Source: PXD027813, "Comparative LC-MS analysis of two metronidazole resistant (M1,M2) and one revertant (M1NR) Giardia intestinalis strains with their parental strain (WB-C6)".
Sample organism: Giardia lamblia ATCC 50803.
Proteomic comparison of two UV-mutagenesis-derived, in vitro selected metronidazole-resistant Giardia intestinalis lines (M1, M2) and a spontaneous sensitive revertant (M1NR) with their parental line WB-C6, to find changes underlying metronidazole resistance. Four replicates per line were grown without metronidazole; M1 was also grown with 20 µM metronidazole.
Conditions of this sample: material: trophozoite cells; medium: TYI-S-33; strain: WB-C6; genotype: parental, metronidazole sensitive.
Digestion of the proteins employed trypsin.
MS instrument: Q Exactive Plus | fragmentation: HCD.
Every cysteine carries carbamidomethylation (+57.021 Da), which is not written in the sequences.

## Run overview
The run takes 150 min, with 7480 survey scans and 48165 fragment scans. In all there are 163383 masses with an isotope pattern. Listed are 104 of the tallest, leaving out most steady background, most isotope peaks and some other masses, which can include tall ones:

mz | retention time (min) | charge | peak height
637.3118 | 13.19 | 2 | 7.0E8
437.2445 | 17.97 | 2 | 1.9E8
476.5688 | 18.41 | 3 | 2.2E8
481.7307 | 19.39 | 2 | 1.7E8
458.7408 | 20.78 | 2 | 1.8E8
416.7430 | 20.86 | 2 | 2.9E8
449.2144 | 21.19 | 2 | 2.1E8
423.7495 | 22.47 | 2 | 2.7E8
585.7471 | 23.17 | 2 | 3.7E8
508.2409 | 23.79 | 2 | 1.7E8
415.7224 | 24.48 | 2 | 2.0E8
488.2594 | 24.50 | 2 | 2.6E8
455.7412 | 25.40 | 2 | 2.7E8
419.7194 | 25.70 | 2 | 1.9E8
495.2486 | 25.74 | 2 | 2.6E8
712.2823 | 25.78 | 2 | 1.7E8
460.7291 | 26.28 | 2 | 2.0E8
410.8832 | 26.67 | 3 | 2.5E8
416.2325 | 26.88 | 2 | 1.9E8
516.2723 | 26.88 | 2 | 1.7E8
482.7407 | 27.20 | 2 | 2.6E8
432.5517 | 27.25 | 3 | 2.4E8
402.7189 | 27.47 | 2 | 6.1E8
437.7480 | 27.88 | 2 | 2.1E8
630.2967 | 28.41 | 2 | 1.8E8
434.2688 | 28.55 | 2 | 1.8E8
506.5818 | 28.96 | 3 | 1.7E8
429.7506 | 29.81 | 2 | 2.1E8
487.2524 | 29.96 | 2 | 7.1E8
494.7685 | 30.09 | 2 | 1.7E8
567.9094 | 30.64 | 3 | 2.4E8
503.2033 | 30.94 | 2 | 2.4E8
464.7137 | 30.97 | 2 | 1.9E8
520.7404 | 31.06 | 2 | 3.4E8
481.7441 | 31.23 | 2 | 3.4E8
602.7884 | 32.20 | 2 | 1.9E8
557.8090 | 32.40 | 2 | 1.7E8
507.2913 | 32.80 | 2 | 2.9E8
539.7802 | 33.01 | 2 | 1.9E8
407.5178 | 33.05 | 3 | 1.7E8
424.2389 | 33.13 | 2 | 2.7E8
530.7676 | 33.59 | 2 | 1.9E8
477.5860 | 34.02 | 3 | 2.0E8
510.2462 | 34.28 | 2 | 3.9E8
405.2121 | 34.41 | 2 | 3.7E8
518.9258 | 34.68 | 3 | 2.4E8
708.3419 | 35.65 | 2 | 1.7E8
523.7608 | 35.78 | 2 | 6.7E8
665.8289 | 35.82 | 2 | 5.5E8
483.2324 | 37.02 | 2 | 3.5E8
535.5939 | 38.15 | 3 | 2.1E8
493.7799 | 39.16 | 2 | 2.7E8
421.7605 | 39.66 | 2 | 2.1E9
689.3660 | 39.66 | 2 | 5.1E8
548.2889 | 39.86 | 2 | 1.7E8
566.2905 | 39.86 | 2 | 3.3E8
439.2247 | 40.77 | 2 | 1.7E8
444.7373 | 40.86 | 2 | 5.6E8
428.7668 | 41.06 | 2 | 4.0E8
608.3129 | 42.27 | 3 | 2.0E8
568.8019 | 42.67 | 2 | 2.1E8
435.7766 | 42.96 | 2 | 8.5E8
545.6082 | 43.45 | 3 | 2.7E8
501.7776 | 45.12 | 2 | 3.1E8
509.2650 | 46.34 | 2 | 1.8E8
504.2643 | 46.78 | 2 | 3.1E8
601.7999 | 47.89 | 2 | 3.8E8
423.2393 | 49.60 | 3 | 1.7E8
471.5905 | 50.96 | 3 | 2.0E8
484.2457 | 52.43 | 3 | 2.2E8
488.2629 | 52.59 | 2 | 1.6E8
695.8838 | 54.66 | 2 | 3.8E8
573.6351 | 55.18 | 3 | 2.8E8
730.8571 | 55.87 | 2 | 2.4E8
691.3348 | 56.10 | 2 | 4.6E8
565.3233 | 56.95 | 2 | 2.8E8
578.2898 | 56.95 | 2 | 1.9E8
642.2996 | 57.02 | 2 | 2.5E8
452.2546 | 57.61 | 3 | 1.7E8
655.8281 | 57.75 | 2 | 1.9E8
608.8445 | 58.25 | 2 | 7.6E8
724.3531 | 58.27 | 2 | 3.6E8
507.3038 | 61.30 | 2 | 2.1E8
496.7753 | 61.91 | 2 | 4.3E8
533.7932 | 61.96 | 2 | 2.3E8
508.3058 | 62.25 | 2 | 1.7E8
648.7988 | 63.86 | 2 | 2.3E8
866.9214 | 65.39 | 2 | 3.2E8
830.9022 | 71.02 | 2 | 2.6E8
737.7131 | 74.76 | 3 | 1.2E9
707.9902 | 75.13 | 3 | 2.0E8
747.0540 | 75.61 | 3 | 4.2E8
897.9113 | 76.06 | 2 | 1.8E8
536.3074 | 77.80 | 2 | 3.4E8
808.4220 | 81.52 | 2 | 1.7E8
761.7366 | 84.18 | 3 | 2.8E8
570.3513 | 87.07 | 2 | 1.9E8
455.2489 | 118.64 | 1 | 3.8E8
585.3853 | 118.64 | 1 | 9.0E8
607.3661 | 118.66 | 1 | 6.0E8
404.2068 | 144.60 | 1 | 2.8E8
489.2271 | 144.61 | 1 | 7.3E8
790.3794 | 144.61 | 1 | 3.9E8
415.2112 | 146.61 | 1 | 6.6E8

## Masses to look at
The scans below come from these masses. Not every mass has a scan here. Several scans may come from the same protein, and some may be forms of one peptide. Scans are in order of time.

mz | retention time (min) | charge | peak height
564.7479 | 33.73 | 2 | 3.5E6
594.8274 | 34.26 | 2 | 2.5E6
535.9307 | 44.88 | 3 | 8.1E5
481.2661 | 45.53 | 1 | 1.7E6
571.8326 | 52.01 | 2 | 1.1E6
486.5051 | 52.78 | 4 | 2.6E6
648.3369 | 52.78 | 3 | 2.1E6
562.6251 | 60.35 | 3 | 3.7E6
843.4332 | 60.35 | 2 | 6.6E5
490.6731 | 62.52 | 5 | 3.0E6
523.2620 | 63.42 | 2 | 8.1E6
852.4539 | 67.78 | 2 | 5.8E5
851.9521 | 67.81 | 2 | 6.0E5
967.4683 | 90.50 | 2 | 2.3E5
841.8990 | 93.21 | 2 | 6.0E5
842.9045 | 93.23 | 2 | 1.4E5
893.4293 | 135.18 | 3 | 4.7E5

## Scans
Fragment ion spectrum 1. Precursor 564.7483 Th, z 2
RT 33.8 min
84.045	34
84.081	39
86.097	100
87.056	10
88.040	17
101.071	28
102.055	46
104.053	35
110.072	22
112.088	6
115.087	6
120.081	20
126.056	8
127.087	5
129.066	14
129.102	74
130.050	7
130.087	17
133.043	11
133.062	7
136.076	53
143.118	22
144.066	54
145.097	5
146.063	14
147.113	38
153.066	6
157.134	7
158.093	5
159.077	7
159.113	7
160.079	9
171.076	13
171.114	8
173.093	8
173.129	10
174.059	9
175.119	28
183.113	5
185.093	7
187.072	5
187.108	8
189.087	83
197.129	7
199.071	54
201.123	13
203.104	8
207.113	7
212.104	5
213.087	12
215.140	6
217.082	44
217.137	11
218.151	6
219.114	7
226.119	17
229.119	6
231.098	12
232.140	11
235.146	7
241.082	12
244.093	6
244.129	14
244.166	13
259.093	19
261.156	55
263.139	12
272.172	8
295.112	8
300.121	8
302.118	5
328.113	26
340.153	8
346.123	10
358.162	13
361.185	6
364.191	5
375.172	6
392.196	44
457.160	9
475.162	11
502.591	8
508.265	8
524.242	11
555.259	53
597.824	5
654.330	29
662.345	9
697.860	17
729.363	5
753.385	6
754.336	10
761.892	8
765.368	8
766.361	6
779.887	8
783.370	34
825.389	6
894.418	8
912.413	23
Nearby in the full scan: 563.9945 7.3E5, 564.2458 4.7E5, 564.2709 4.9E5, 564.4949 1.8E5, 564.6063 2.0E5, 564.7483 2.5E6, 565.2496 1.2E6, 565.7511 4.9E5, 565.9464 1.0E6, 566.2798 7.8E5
Candidate peptides: {"DTEEVYMNK": 0.99}
From: ATP-dependent RNA helicase (GL50803_006283, A8B6E0)
Assigned peaks: 147.113 -> y1, 261.156 -> y2, 392.196 -> y3, 555.259 -> y4, 654.330 -> y5, 783.370 -> y6, 912.413 -> y7, 217.082 -> b2, 346.123 -> b3, 475.162 -> b4, 129.102 -> y1-H2O, 130.087 -> y1-NH3, 244.129 -> y2-NH3, 375.172 -> y3-NH3, 199.071 -> b2-H2O, 328.113 -> b3-H2O, 457.160 -> b4-H2O, 88.040 -> a1, 189.087 -> a2, 340.153 -> int(EEV-H2O), 358.162 -> int(EEV), 84.045 -> immonium E-H2O, 84.081 -> immonium K-NH3, 87.056 -> immonium N, 102.055 -> immonium E, 104.053 -> immonium M, 136.076 -> immonium Y

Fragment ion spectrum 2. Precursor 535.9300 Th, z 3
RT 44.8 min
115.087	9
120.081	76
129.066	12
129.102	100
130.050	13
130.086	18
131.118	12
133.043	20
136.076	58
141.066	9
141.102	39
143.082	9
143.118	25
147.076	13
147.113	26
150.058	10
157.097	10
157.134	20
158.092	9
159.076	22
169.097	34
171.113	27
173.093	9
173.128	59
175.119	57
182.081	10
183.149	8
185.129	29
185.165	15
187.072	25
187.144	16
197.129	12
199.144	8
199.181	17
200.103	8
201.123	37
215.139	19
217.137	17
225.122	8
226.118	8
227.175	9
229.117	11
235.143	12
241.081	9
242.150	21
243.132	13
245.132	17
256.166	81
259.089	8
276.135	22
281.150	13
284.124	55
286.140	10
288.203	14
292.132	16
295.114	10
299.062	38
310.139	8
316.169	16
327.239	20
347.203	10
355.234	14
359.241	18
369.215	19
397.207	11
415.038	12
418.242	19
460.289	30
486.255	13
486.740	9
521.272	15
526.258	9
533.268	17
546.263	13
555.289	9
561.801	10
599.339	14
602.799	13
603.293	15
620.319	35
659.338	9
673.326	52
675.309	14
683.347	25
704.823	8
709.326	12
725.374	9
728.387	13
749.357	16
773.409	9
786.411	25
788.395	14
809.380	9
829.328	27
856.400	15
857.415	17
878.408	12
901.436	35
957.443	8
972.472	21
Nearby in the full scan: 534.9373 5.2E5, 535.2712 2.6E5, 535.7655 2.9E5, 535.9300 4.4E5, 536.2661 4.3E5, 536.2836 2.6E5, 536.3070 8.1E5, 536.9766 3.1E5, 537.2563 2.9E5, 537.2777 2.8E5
Candidate peptides: {"KVEELEEECTALR": 0.90}
From: Uncharacterized protein (GL50803_0021897, A8BPU2)
Assigned peaks: 175.119 -> y1, 288.203 -> y2, 359.241 -> y3, 460.289 -> y4, 620.319 -> y5, 749.357 -> y6, 878.408 -> y7, 486.255 -> b4, 599.339 -> b5, 728.387 -> b6, 158.092 -> y1-NH3, 603.293 -> y5-NH3, 133.043 -> immonium C(cam)

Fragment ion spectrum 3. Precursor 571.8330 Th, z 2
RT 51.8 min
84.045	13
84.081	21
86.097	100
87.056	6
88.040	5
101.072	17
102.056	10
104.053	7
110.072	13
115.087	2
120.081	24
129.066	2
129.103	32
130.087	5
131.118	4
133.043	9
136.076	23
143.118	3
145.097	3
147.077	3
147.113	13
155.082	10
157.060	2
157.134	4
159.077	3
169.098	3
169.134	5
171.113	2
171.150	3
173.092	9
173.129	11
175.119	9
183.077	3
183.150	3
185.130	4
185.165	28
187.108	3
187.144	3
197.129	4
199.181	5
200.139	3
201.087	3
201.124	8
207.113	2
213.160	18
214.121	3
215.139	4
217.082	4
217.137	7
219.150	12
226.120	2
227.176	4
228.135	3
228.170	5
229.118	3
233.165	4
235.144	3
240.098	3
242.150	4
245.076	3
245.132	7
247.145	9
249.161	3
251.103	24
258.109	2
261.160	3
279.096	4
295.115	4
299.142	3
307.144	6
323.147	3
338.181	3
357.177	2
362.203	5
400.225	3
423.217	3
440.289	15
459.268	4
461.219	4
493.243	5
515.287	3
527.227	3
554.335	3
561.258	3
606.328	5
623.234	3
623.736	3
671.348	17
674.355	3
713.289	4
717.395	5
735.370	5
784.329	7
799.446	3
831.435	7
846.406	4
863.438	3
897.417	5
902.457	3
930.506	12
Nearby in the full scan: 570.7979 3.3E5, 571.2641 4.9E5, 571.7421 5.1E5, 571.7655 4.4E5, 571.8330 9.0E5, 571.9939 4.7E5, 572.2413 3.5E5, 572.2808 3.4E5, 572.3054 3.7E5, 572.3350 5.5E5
Candidate peptides: {"LVVNYNPPVK": 0.99}
From: ATP-dependent RNA helicase (GL50803_006283, A8B6E0)
Assigned peaks: 147.113 -> y1, 440.289 -> y4, 554.335 -> y5, 717.395 -> y6, 831.435 -> y7, 930.506 -> y8, 515.287 -> y9^2+, 213.160 -> b2, 129.103 -> y1-H2O, 130.087 -> y1-NH3, 228.170 -> y2-H2O, 185.165 -> a2, 84.081 -> immonium K-NH3, 86.097 -> immonium L/I, 87.056 -> immonium N, 136.076 -> immonium Y

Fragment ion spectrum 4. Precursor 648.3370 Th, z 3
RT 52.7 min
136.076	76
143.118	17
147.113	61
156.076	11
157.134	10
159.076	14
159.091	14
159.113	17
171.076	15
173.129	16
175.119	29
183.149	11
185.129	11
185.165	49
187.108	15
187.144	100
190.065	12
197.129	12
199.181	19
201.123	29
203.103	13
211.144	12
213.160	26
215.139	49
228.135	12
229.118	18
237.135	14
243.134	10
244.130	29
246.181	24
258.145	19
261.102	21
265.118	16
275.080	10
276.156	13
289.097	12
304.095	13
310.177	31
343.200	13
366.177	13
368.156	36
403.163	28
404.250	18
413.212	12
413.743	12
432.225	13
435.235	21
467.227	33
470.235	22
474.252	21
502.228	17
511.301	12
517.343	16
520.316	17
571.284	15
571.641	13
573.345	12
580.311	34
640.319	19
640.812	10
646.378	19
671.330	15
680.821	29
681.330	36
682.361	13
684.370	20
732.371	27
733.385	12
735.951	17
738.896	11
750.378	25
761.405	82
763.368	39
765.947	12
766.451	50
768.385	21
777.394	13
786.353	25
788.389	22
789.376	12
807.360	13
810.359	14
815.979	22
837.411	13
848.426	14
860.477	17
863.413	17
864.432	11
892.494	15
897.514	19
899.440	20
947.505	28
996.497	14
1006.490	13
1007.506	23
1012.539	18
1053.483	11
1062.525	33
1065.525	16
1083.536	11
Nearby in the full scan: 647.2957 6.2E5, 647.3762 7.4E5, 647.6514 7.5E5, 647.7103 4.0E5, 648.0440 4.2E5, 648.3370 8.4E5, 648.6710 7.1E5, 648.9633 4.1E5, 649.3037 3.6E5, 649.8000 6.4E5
Candidate peptides: {"TEHVITSLDSVDEIKEK": 0.99}
From: ATP-dependent RNA helicase (GL50803_006283, A8B6E0)
Assigned peaks: 147.113 -> y1, 276.156 -> y2, 404.250 -> y3, 517.343 -> y4, 646.378 -> y5, 761.405 -> y6, 860.477 -> y7, 947.505 -> y8, 474.252 -> y8^2+, 1062.525 -> y9, 682.361 -> y12^2+, 738.896 -> y13^2+, 571.641 -> y15^3+, 368.156 -> b3, 467.227 -> b4, 580.311 -> b5, 768.385 -> b7, 996.497 -> b9, 1083.536 -> b10, 258.145 -> y2-H2O, 750.378 -> b7-H2O, 1065.525 -> b10-H2O, 640.319 -> b12-H2O^2+, 203.103 -> a2, 366.177 -> int(EHV)

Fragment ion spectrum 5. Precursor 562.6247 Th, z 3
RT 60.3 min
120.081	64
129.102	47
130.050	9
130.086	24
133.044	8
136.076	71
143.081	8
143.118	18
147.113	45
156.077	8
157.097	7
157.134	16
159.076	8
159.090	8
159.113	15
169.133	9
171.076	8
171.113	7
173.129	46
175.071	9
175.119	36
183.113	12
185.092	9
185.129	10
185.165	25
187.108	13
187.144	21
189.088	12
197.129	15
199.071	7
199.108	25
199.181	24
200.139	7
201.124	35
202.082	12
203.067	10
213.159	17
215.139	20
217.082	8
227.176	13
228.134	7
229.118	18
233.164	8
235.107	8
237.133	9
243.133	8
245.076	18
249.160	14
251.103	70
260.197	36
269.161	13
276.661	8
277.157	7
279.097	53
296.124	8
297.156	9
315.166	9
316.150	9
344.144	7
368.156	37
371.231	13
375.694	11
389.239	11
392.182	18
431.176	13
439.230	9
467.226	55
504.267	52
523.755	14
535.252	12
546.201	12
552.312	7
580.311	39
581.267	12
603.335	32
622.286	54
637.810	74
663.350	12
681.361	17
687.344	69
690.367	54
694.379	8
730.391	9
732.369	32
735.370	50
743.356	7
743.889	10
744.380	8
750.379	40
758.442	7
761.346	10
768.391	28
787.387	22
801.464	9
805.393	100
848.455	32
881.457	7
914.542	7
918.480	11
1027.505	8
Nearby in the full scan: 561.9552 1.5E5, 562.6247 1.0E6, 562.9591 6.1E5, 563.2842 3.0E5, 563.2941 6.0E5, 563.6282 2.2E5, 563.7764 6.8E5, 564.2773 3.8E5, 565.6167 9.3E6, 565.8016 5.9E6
Relative to scan 4, the neutral mass is about 257.14 Da lighter. Shared peaks include scan 4's b3, b4, b5, b7 and y1. Shifted by that mass: that scan's y5 to 389.239 (y3 here), y6 to 504.267 (y4 here), y7 to 603.335 (y5 here), y8 to 690.367 (y6 here), y9 to 805.393 (y7 here).
Candidate peptides: {"TEHVITSLDSVDEIK": 0.99}
From: ATP-dependent RNA helicase (GL50803_006283, A8B6E0)
Assigned peaks: 147.113 -> y1, 260.197 -> y2, 389.239 -> y3, 504.267 -> y4, 603.335 -> y5, 690.367 -> y6, 805.393 -> y7, 918.480 -> y8, 368.156 -> b3, 467.226 -> b4, 580.311 -> b5, 681.361 -> b6, 768.391 -> b7, 129.102 -> y1-H2O, 130.086 -> y1-NH3, 371.231 -> y3-H2O, 787.387 -> y7-H2O, 663.350 -> b6-H2O, 750.379 -> b7-H2O, 375.694 -> b7-H2O^2+, 439.230 -> a4, 552.312 -> a5, 316.150 -> int(SLD), 344.144 -> int(VDE), 431.176 -> int(SVDE)

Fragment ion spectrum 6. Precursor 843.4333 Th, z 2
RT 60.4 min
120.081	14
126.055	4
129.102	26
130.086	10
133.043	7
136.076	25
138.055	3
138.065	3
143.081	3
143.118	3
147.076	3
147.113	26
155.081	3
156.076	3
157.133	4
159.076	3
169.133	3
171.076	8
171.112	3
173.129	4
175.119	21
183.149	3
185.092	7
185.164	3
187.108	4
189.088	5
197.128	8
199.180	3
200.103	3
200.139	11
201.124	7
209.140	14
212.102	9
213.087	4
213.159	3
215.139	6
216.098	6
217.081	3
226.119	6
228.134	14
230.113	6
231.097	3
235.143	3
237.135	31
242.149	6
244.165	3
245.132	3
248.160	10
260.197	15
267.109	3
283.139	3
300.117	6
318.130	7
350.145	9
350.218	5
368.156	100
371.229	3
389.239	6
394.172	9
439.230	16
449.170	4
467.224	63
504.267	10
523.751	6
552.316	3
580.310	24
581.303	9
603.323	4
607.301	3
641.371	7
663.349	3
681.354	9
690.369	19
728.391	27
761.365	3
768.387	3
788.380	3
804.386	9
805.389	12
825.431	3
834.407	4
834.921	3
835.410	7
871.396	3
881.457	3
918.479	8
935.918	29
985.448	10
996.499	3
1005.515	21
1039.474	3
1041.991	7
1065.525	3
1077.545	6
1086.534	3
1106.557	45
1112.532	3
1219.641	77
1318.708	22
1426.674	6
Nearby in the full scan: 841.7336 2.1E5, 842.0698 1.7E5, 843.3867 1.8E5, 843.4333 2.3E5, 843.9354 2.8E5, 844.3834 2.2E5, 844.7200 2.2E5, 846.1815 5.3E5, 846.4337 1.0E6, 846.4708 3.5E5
The same neutral mass as scan 5, at another charge and at about the same time. Shared peaks include scan 5's b7, y1, y2, y3, y4, y6, y7 and y8.
Candidate peptides: {"TEHVITSLDSVDEIK": 0.99}
From: ATP-dependent RNA helicase (GL50803_006283, A8B6E0)
Assigned peaks: 147.113 -> y1, 260.197 -> y2, 389.239 -> y3, 504.267 -> y4, 690.369 -> y6, 805.389 -> y7, 918.479 -> y8, 1005.515 -> y9, 1106.557 -> y10, 1219.641 -> y11, 1318.708 -> y12, 728.391 -> y13^2+, 231.097 -> b2, 368.156 -> b3, 467.224 -> b4, 580.310 -> b5, 681.354 -> b6, 768.387 -> b7, 996.499 -> b9, 1426.674 -> b13, 129.102 -> y1-H2O, 130.086 -> y1-NH3, 371.229 -> y3-H2O, 213.087 -> b2-H2O, 350.145 -> b3-H2O, 663.349 -> b6-H2O, 1065.525 -> b10-H2O, 761.365 -> b14-H2O^2+, 439.230 -> a4, 552.316 -> a5, 834.921 -> precursor-NH3^2+, 171.076 -> int(TS-H2O), 173.129 -> int(SL-CO), 185.164 -> int(VI-CO), 187.108 -> int(SV), 189.088 -> int(TS), 197.128 -> int(IT-H2O), 201.124 -> int(SL), 209.140 -> int(HV-CO), 213.159 -> int(VI), 215.139 -> int(IT), 237.135 -> int(HV), 267.109 -> int(EH), 350.218 -> int(HVI)

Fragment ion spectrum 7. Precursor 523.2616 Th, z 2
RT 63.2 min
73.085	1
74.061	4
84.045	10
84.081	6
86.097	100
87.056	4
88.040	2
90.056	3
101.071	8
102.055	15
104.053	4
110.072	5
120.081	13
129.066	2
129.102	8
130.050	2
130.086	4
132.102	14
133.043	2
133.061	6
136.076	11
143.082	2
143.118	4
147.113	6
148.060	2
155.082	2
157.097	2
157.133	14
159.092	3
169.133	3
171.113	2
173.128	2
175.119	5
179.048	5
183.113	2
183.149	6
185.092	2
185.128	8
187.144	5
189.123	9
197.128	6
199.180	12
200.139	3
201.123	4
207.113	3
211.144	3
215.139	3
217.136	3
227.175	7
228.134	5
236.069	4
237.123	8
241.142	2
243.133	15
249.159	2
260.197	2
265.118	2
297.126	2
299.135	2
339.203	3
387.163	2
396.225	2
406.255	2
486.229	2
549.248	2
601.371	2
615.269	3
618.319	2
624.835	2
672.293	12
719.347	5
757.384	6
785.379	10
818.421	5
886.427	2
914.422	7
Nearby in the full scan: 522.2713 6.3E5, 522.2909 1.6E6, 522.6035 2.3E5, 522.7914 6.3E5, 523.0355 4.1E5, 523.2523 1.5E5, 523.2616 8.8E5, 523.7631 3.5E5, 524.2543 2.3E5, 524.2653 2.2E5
Candidate peptides: {"RDDVEGLEL": 0.98}
From: ATP-dependent RNA helicase (GL50803_006283, A8B6E0)
Assigned peaks: 132.102 -> y1, 387.163 -> b3, 486.229 -> b4, 615.269 -> b5, 672.293 -> b6, 785.379 -> b7, 914.422 -> b8, 243.133 -> y2-H2O, 299.135 -> b5-H2O^2+, 757.384 -> a7, 886.427 -> a8, 84.045 -> immonium E-H2O, 86.097 -> immonium L/I, 88.040 -> immonium D, 102.055 -> immonium E

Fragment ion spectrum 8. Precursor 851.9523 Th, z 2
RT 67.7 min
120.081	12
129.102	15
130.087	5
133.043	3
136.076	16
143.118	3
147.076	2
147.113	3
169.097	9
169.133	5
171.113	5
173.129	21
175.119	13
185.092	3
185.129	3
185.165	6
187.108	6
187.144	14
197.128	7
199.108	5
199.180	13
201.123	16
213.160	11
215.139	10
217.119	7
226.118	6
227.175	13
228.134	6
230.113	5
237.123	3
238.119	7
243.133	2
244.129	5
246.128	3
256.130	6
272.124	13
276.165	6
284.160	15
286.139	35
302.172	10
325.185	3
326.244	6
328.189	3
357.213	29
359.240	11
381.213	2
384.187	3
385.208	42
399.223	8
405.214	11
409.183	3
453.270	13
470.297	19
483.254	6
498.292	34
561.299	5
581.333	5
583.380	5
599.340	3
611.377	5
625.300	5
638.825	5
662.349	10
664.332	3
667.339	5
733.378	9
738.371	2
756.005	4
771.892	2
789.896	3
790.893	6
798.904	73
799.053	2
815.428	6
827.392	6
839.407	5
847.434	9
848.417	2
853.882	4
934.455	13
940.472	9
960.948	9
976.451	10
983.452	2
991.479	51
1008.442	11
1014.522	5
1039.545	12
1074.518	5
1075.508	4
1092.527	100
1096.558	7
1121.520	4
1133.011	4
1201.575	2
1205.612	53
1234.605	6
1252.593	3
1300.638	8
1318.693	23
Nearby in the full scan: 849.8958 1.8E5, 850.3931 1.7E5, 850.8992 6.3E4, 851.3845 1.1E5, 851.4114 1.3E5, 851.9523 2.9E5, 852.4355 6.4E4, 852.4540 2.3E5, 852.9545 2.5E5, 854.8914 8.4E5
Candidate peptides: {"LGDVLITGSNATSDAIR": 0.99}
From: U3 small nucleolar ribonucleoprotein MPP10 (GL50803_009274, A8BAI4)
Assigned peaks: 175.119 -> y1, 359.240 -> y3, 561.299 -> y5, 662.349 -> y6, 733.378 -> y7, 847.434 -> y8, 934.455 -> y9, 991.479 -> y10, 1092.527 -> y11, 1205.612 -> y12, 1318.693 -> y13, 171.113 -> b2, 286.139 -> b3, 385.208 -> b4, 498.292 -> b5, 611.377 -> b6, 1074.518 -> y11-H2O, 1075.508 -> y11-NH3, 143.118 -> a2, 357.213 -> a4, 470.297 -> a5, 583.380 -> a6, 185.129 -> int(AI), 185.165 -> int(VL-CO), 187.144 -> int(IT-CO), 197.128 -> int(IT-H2O), 199.180 -> int(LI-CO), 213.160 -> int(VL), 215.139 -> int(IT), 227.175 -> int(LI), 272.124 -> int(GDV), 326.244 -> int(VLI), 328.189 -> int(DVL)

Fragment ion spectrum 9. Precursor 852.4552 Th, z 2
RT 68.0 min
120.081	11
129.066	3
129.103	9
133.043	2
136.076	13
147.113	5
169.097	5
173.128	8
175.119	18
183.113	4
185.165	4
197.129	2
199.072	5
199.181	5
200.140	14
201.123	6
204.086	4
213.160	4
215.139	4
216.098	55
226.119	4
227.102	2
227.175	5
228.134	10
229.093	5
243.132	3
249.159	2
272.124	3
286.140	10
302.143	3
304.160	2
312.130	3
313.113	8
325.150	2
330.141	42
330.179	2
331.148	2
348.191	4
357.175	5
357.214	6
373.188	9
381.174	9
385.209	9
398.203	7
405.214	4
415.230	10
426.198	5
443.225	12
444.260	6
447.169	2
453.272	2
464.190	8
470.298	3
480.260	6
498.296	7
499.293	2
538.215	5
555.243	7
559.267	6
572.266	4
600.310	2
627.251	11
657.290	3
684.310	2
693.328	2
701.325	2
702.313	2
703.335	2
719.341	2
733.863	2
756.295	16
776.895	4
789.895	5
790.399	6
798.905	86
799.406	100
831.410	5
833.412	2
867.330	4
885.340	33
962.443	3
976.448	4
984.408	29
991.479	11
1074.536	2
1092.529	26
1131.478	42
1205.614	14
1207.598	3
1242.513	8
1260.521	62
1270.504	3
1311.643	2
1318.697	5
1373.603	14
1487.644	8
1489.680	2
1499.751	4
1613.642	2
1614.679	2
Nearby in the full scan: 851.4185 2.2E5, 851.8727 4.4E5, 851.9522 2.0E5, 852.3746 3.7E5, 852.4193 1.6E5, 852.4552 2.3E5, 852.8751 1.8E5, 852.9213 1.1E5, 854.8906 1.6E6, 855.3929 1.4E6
Candidate peptides: {"LGDVLITGSNATSDAIR isolated at M+1": 0.60, "something unlisted": 0.40}
From: U3 small nucleolar ribonucleoprotein MPP10 (GL50803_009274, A8BAI4), if the peptide is right
Assigned peaks: 175.119 -> y1, 991.479 -> y10, 1092.529 -> y11, 1205.614 -> y12, 1318.697 -> y13, 286.140 -> b3, 385.209 -> b4, 498.296 -> b5, 357.214 -> a4, 470.298 -> a5

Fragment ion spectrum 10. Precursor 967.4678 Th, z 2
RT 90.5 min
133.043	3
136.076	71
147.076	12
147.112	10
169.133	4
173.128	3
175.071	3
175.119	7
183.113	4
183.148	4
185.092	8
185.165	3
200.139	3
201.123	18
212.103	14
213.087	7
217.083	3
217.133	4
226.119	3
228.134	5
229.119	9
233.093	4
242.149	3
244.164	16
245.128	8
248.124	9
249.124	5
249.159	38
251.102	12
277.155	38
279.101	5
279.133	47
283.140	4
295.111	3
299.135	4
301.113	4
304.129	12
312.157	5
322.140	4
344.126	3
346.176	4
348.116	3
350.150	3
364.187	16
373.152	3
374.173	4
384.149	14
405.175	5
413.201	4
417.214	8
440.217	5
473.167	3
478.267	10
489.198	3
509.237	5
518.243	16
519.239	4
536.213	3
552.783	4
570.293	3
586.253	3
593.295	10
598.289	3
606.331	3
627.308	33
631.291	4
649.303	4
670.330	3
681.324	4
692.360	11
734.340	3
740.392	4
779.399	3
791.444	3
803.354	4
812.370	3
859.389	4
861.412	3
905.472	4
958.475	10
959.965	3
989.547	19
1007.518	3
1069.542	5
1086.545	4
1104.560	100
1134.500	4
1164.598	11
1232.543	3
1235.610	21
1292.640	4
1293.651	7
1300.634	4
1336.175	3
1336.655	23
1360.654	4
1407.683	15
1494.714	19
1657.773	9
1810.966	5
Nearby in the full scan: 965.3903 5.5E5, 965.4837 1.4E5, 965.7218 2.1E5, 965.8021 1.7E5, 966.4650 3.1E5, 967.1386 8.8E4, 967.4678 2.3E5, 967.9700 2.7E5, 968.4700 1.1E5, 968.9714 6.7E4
Candidate peptides: {"YLYSATMPSEVVDTMVK": 0.99}
From: ATP-dependent RNA helicase (GL50803_006283, A8B6E0)
Assigned peaks: 147.112 -> y1, 478.267 -> y4, 593.295 -> y5, 692.360 -> y6, 791.444 -> y7, 1007.518 -> y9, 1104.560 -> y10, 552.783 -> y10^2+, 1235.610 -> y11, 1336.655 -> y12, 1407.683 -> y13, 1494.714 -> y14, 1657.773 -> y15, 277.155 -> b2, 440.217 -> b3, 598.289 -> b5, 1086.545 -> y10-H2O, 509.237 -> b4-H2O, 681.324 -> b6-H2O, 812.370 -> b7-H2O, 249.159 -> a2, 570.293 -> a5, 958.475 -> precursor-H2O^2+, 185.092 -> int(PS), 201.123 -> int(EV-CO), 217.083 -> int(SE), 229.119 -> int(EV), 233.093 -> int(YS-H2O), 251.102 -> int(YS), 304.129 -> int(YSA-H2O), 322.140 -> int(YSA), 346.176 -> int(LYS-H2O), 364.187 -> int(LYS), 413.201 -> int(PSEV), 136.076 -> immonium Y

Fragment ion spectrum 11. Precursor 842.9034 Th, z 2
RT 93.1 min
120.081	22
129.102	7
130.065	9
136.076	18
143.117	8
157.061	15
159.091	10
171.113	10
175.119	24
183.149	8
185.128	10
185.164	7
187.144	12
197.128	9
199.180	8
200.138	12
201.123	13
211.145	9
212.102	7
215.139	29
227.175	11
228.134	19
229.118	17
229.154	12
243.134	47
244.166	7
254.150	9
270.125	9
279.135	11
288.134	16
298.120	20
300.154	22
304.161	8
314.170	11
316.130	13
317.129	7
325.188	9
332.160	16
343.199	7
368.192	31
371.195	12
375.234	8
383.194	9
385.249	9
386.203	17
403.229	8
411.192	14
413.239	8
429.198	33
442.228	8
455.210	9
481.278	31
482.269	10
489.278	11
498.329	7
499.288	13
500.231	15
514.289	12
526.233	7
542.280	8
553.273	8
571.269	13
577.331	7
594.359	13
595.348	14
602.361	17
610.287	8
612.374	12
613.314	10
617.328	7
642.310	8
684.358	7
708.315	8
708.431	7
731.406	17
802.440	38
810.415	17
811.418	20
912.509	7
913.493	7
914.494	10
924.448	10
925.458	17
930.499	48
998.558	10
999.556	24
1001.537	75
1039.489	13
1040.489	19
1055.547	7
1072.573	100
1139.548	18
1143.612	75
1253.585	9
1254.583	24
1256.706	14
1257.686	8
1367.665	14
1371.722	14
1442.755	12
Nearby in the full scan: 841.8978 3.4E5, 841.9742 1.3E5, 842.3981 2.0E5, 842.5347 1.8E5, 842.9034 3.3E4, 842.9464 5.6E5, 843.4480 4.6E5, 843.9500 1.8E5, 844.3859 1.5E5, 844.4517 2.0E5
Candidate peptides: {"EWLDVDNPYFVER isolated at M+3": 0.90}
From: ATP-dependent RNA helicase (GL50803_006283, A8B6E0)
Assigned peaks: 175.119 -> y1, 304.161 -> y2, 403.229 -> y3, 810.415 -> y6, 924.448 -> y7, 1039.489 -> y8, 1253.585 -> y10, 316.130 -> b2, 386.203 -> y3-NH3, 298.120 -> b2-H2O, 526.233 -> b4-H2O, 288.134 -> a2, 120.081 -> immonium F, 136.076 -> immonium Y, 159.091 -> immonium W, 811.418 -> y6 iso1, 925.458 -> y7 iso1, 1040.489 -> y8 iso1, 1254.583 -> y10 iso1

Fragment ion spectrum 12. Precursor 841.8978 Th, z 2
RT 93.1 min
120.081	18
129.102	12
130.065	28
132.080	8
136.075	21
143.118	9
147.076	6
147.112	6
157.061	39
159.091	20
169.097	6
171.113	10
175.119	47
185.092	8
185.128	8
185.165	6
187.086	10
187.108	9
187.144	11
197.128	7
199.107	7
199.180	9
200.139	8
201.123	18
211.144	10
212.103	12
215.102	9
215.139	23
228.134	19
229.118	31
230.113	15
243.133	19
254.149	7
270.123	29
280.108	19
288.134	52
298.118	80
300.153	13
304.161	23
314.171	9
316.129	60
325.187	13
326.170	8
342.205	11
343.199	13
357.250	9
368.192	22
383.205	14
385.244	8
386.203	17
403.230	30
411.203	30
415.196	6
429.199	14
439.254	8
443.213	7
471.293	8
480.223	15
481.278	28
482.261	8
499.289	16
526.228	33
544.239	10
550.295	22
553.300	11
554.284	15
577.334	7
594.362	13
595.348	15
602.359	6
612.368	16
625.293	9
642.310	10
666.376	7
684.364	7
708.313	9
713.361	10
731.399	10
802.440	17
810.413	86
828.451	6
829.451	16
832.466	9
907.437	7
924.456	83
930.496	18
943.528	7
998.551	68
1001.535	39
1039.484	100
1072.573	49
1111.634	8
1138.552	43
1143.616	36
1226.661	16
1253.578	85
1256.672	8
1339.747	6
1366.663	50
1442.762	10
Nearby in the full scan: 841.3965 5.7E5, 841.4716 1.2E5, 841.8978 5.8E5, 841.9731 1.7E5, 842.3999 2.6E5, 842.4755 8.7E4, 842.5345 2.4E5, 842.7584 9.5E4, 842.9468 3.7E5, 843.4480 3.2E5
Candidate peptides: {"EWLDVDNPYFVER isolated at M+1": 0.99}
From: ATP-dependent RNA helicase (GL50803_006283, A8B6E0)
Assigned peaks: 175.119 -> y1, 304.161 -> y2, 403.230 -> y3, 550.295 -> y4, 713.361 -> y5, 810.413 -> y6, 924.456 -> y7, 1039.484 -> y8, 1138.552 -> y9, 1253.578 -> y10, 1366.663 -> y11, 316.129 -> b2, 544.239 -> b4, 386.203 -> y3-NH3, 907.437 -> y7-NH3, 298.118 -> b2-H2O, 411.203 -> b3-H2O, 526.228 -> b4-H2O, 625.293 -> b5-H2O, 288.134 -> a2, 187.108 -> int(DV-CO), 201.123 -> int(LD-CO), 212.103 -> int(NP), 215.102 -> int(DV), 229.118 -> int(LD), 415.196 -> int(WLD), 443.213 -> int(LDVD), 120.081 -> immonium F, 136.075 -> immonium Y, 159.091 -> immonium W

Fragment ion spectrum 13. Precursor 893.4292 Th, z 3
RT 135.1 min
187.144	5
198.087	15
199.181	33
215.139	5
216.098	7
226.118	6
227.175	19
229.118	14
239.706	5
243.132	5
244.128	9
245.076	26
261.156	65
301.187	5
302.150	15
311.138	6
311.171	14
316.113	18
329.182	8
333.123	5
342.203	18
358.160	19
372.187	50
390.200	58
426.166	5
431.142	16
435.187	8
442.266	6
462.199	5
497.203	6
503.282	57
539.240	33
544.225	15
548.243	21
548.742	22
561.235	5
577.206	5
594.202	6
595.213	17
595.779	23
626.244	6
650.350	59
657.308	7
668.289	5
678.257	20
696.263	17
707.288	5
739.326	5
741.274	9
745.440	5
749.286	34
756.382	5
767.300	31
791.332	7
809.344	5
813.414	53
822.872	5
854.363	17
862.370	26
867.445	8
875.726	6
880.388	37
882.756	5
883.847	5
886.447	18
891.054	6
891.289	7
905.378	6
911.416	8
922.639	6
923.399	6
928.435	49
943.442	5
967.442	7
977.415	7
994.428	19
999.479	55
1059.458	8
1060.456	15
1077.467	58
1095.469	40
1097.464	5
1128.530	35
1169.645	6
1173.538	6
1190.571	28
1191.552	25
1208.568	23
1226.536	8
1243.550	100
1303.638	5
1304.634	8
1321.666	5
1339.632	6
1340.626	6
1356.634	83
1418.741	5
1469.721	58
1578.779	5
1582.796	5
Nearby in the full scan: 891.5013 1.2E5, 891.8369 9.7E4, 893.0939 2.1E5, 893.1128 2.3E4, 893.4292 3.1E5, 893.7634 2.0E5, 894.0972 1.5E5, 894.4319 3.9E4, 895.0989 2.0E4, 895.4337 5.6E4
Candidate peptides: {"ATFDCTAINTIIIDEADYFIENK isolated at M+1": 0.99}
From: ATP-dependent RNA helicase (GL50803_006283, A8B6E0)
Assigned peaks: 261.156 -> y2, 390.200 -> y3, 503.282 -> y4, 650.350 -> y5, 813.414 -> y6, 928.435 -> y7, 999.479 -> y8, 1128.530 -> y9, 1243.550 -> y10, 1356.634 -> y11, 1469.721 -> y12, 1582.796 -> y13, 1303.638 -> y22^2+, 435.187 -> b4, 595.213 -> b5, 696.263 -> b6, 767.300 -> b7, 880.388 -> b8, 994.428 -> b9, 1095.469 -> b10, 1208.568 -> b11, 1321.666 -> b12, 244.128 -> y2-NH3, 372.187 -> y3-H2O, 911.416 -> y7-NH3, 1226.536 -> y10-NH3, 302.150 -> b3-H2O, 577.206 -> b5-H2O, 678.257 -> b6-H2O, 749.286 -> b7-H2O, 862.370 -> b8-H2O, 977.415 -> b9-NH3, 1077.467 -> b10-H2O, 1190.571 -> b11-H2O, 1191.552 -> b11-NH3, 1304.634 -> b12-NH3, 187.144 -> int(TI-CO), 198.087 -> int(NT-H2O), 199.181 -> int(II-CO), 215.139 -> int(TI), 216.098 -> int(NT), 227.175 -> int(II), 229.118 -> int(ID), 243.132 -> int(IE), 245.076 -> int(DE), 311.138 -> int(YF), 311.171 -> int(INT-H2O), 316.113 -> int(DEA), 329.182 -> int(INT), 333.123 -> int(CTA), 342.203 -> int(IID), 358.160 -> int(IDE), 426.166 -> int(DYF), 431.142 -> int(DEAD), 442.266 -> int(INTI), 497.203 -> int(ADYF)

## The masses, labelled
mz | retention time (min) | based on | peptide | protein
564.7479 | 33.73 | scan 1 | DTEEVYMNK | ATP-dependent RNA helicase (A8B6E0)
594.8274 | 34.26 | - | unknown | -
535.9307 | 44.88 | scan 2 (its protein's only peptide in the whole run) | KVEELEEECTALR | Uncharacterized protein (A8BPU2) (rests on one peptide)
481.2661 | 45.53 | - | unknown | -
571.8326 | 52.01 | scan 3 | LVVNYNPPVK | ATP-dependent RNA helicase (A8B6E0)
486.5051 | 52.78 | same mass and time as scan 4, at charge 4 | TEHVITSLDSVDEIKEK | ATP-dependent RNA helicase (A8B6E0)
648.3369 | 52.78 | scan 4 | TEHVITSLDSVDEIKEK | ATP-dependent RNA helicase (A8B6E0)
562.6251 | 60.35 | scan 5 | TEHVITSLDSVDEIK | ATP-dependent RNA helicase (A8B6E0)
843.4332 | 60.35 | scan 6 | TEHVITSLDSVDEIK | ATP-dependent RNA helicase (A8B6E0)
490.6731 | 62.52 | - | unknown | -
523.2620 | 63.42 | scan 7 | RDDVEGLEL | ATP-dependent RNA helicase (A8B6E0)
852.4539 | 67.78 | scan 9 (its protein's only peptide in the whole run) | LGDVLITGSNATSDAIR isolated at M+1 (uncertain) | U3 small nucleolar ribonucleoprotein MPP10 (A8BAI4), if the peptide is right (rests on one peptide)
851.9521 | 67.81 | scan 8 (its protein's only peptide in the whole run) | LGDVLITGSNATSDAIR | U3 small nucleolar ribonucleoprotein MPP10 (A8BAI4) (rests on one peptide)
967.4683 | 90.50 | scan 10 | YLYSATMPSEVVDTMVK | ATP-dependent RNA helicase (A8B6E0)
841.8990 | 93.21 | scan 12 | EWLDVDNPYFVER isolated at M+1 | ATP-dependent RNA helicase (A8B6E0)
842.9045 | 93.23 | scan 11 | EWLDVDNPYFVER isolated at M+3 | ATP-dependent RNA helicase (A8B6E0)
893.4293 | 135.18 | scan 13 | ATFDCTAINTIIIDEADYFIENK isolated at M+1 | ATP-dependent RNA helicase (A8B6E0)

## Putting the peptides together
- Scans 1, 3, 4, 5, 6, 7, 10, 11, 12 and 13: 8 peptides of ATP-dependent RNA helicase (GL50803_006283, A8B6E0). These scans cover residues 173-195, 212-241, 348-357, 394-402, 417-433 and 468-476 of its 476 residues.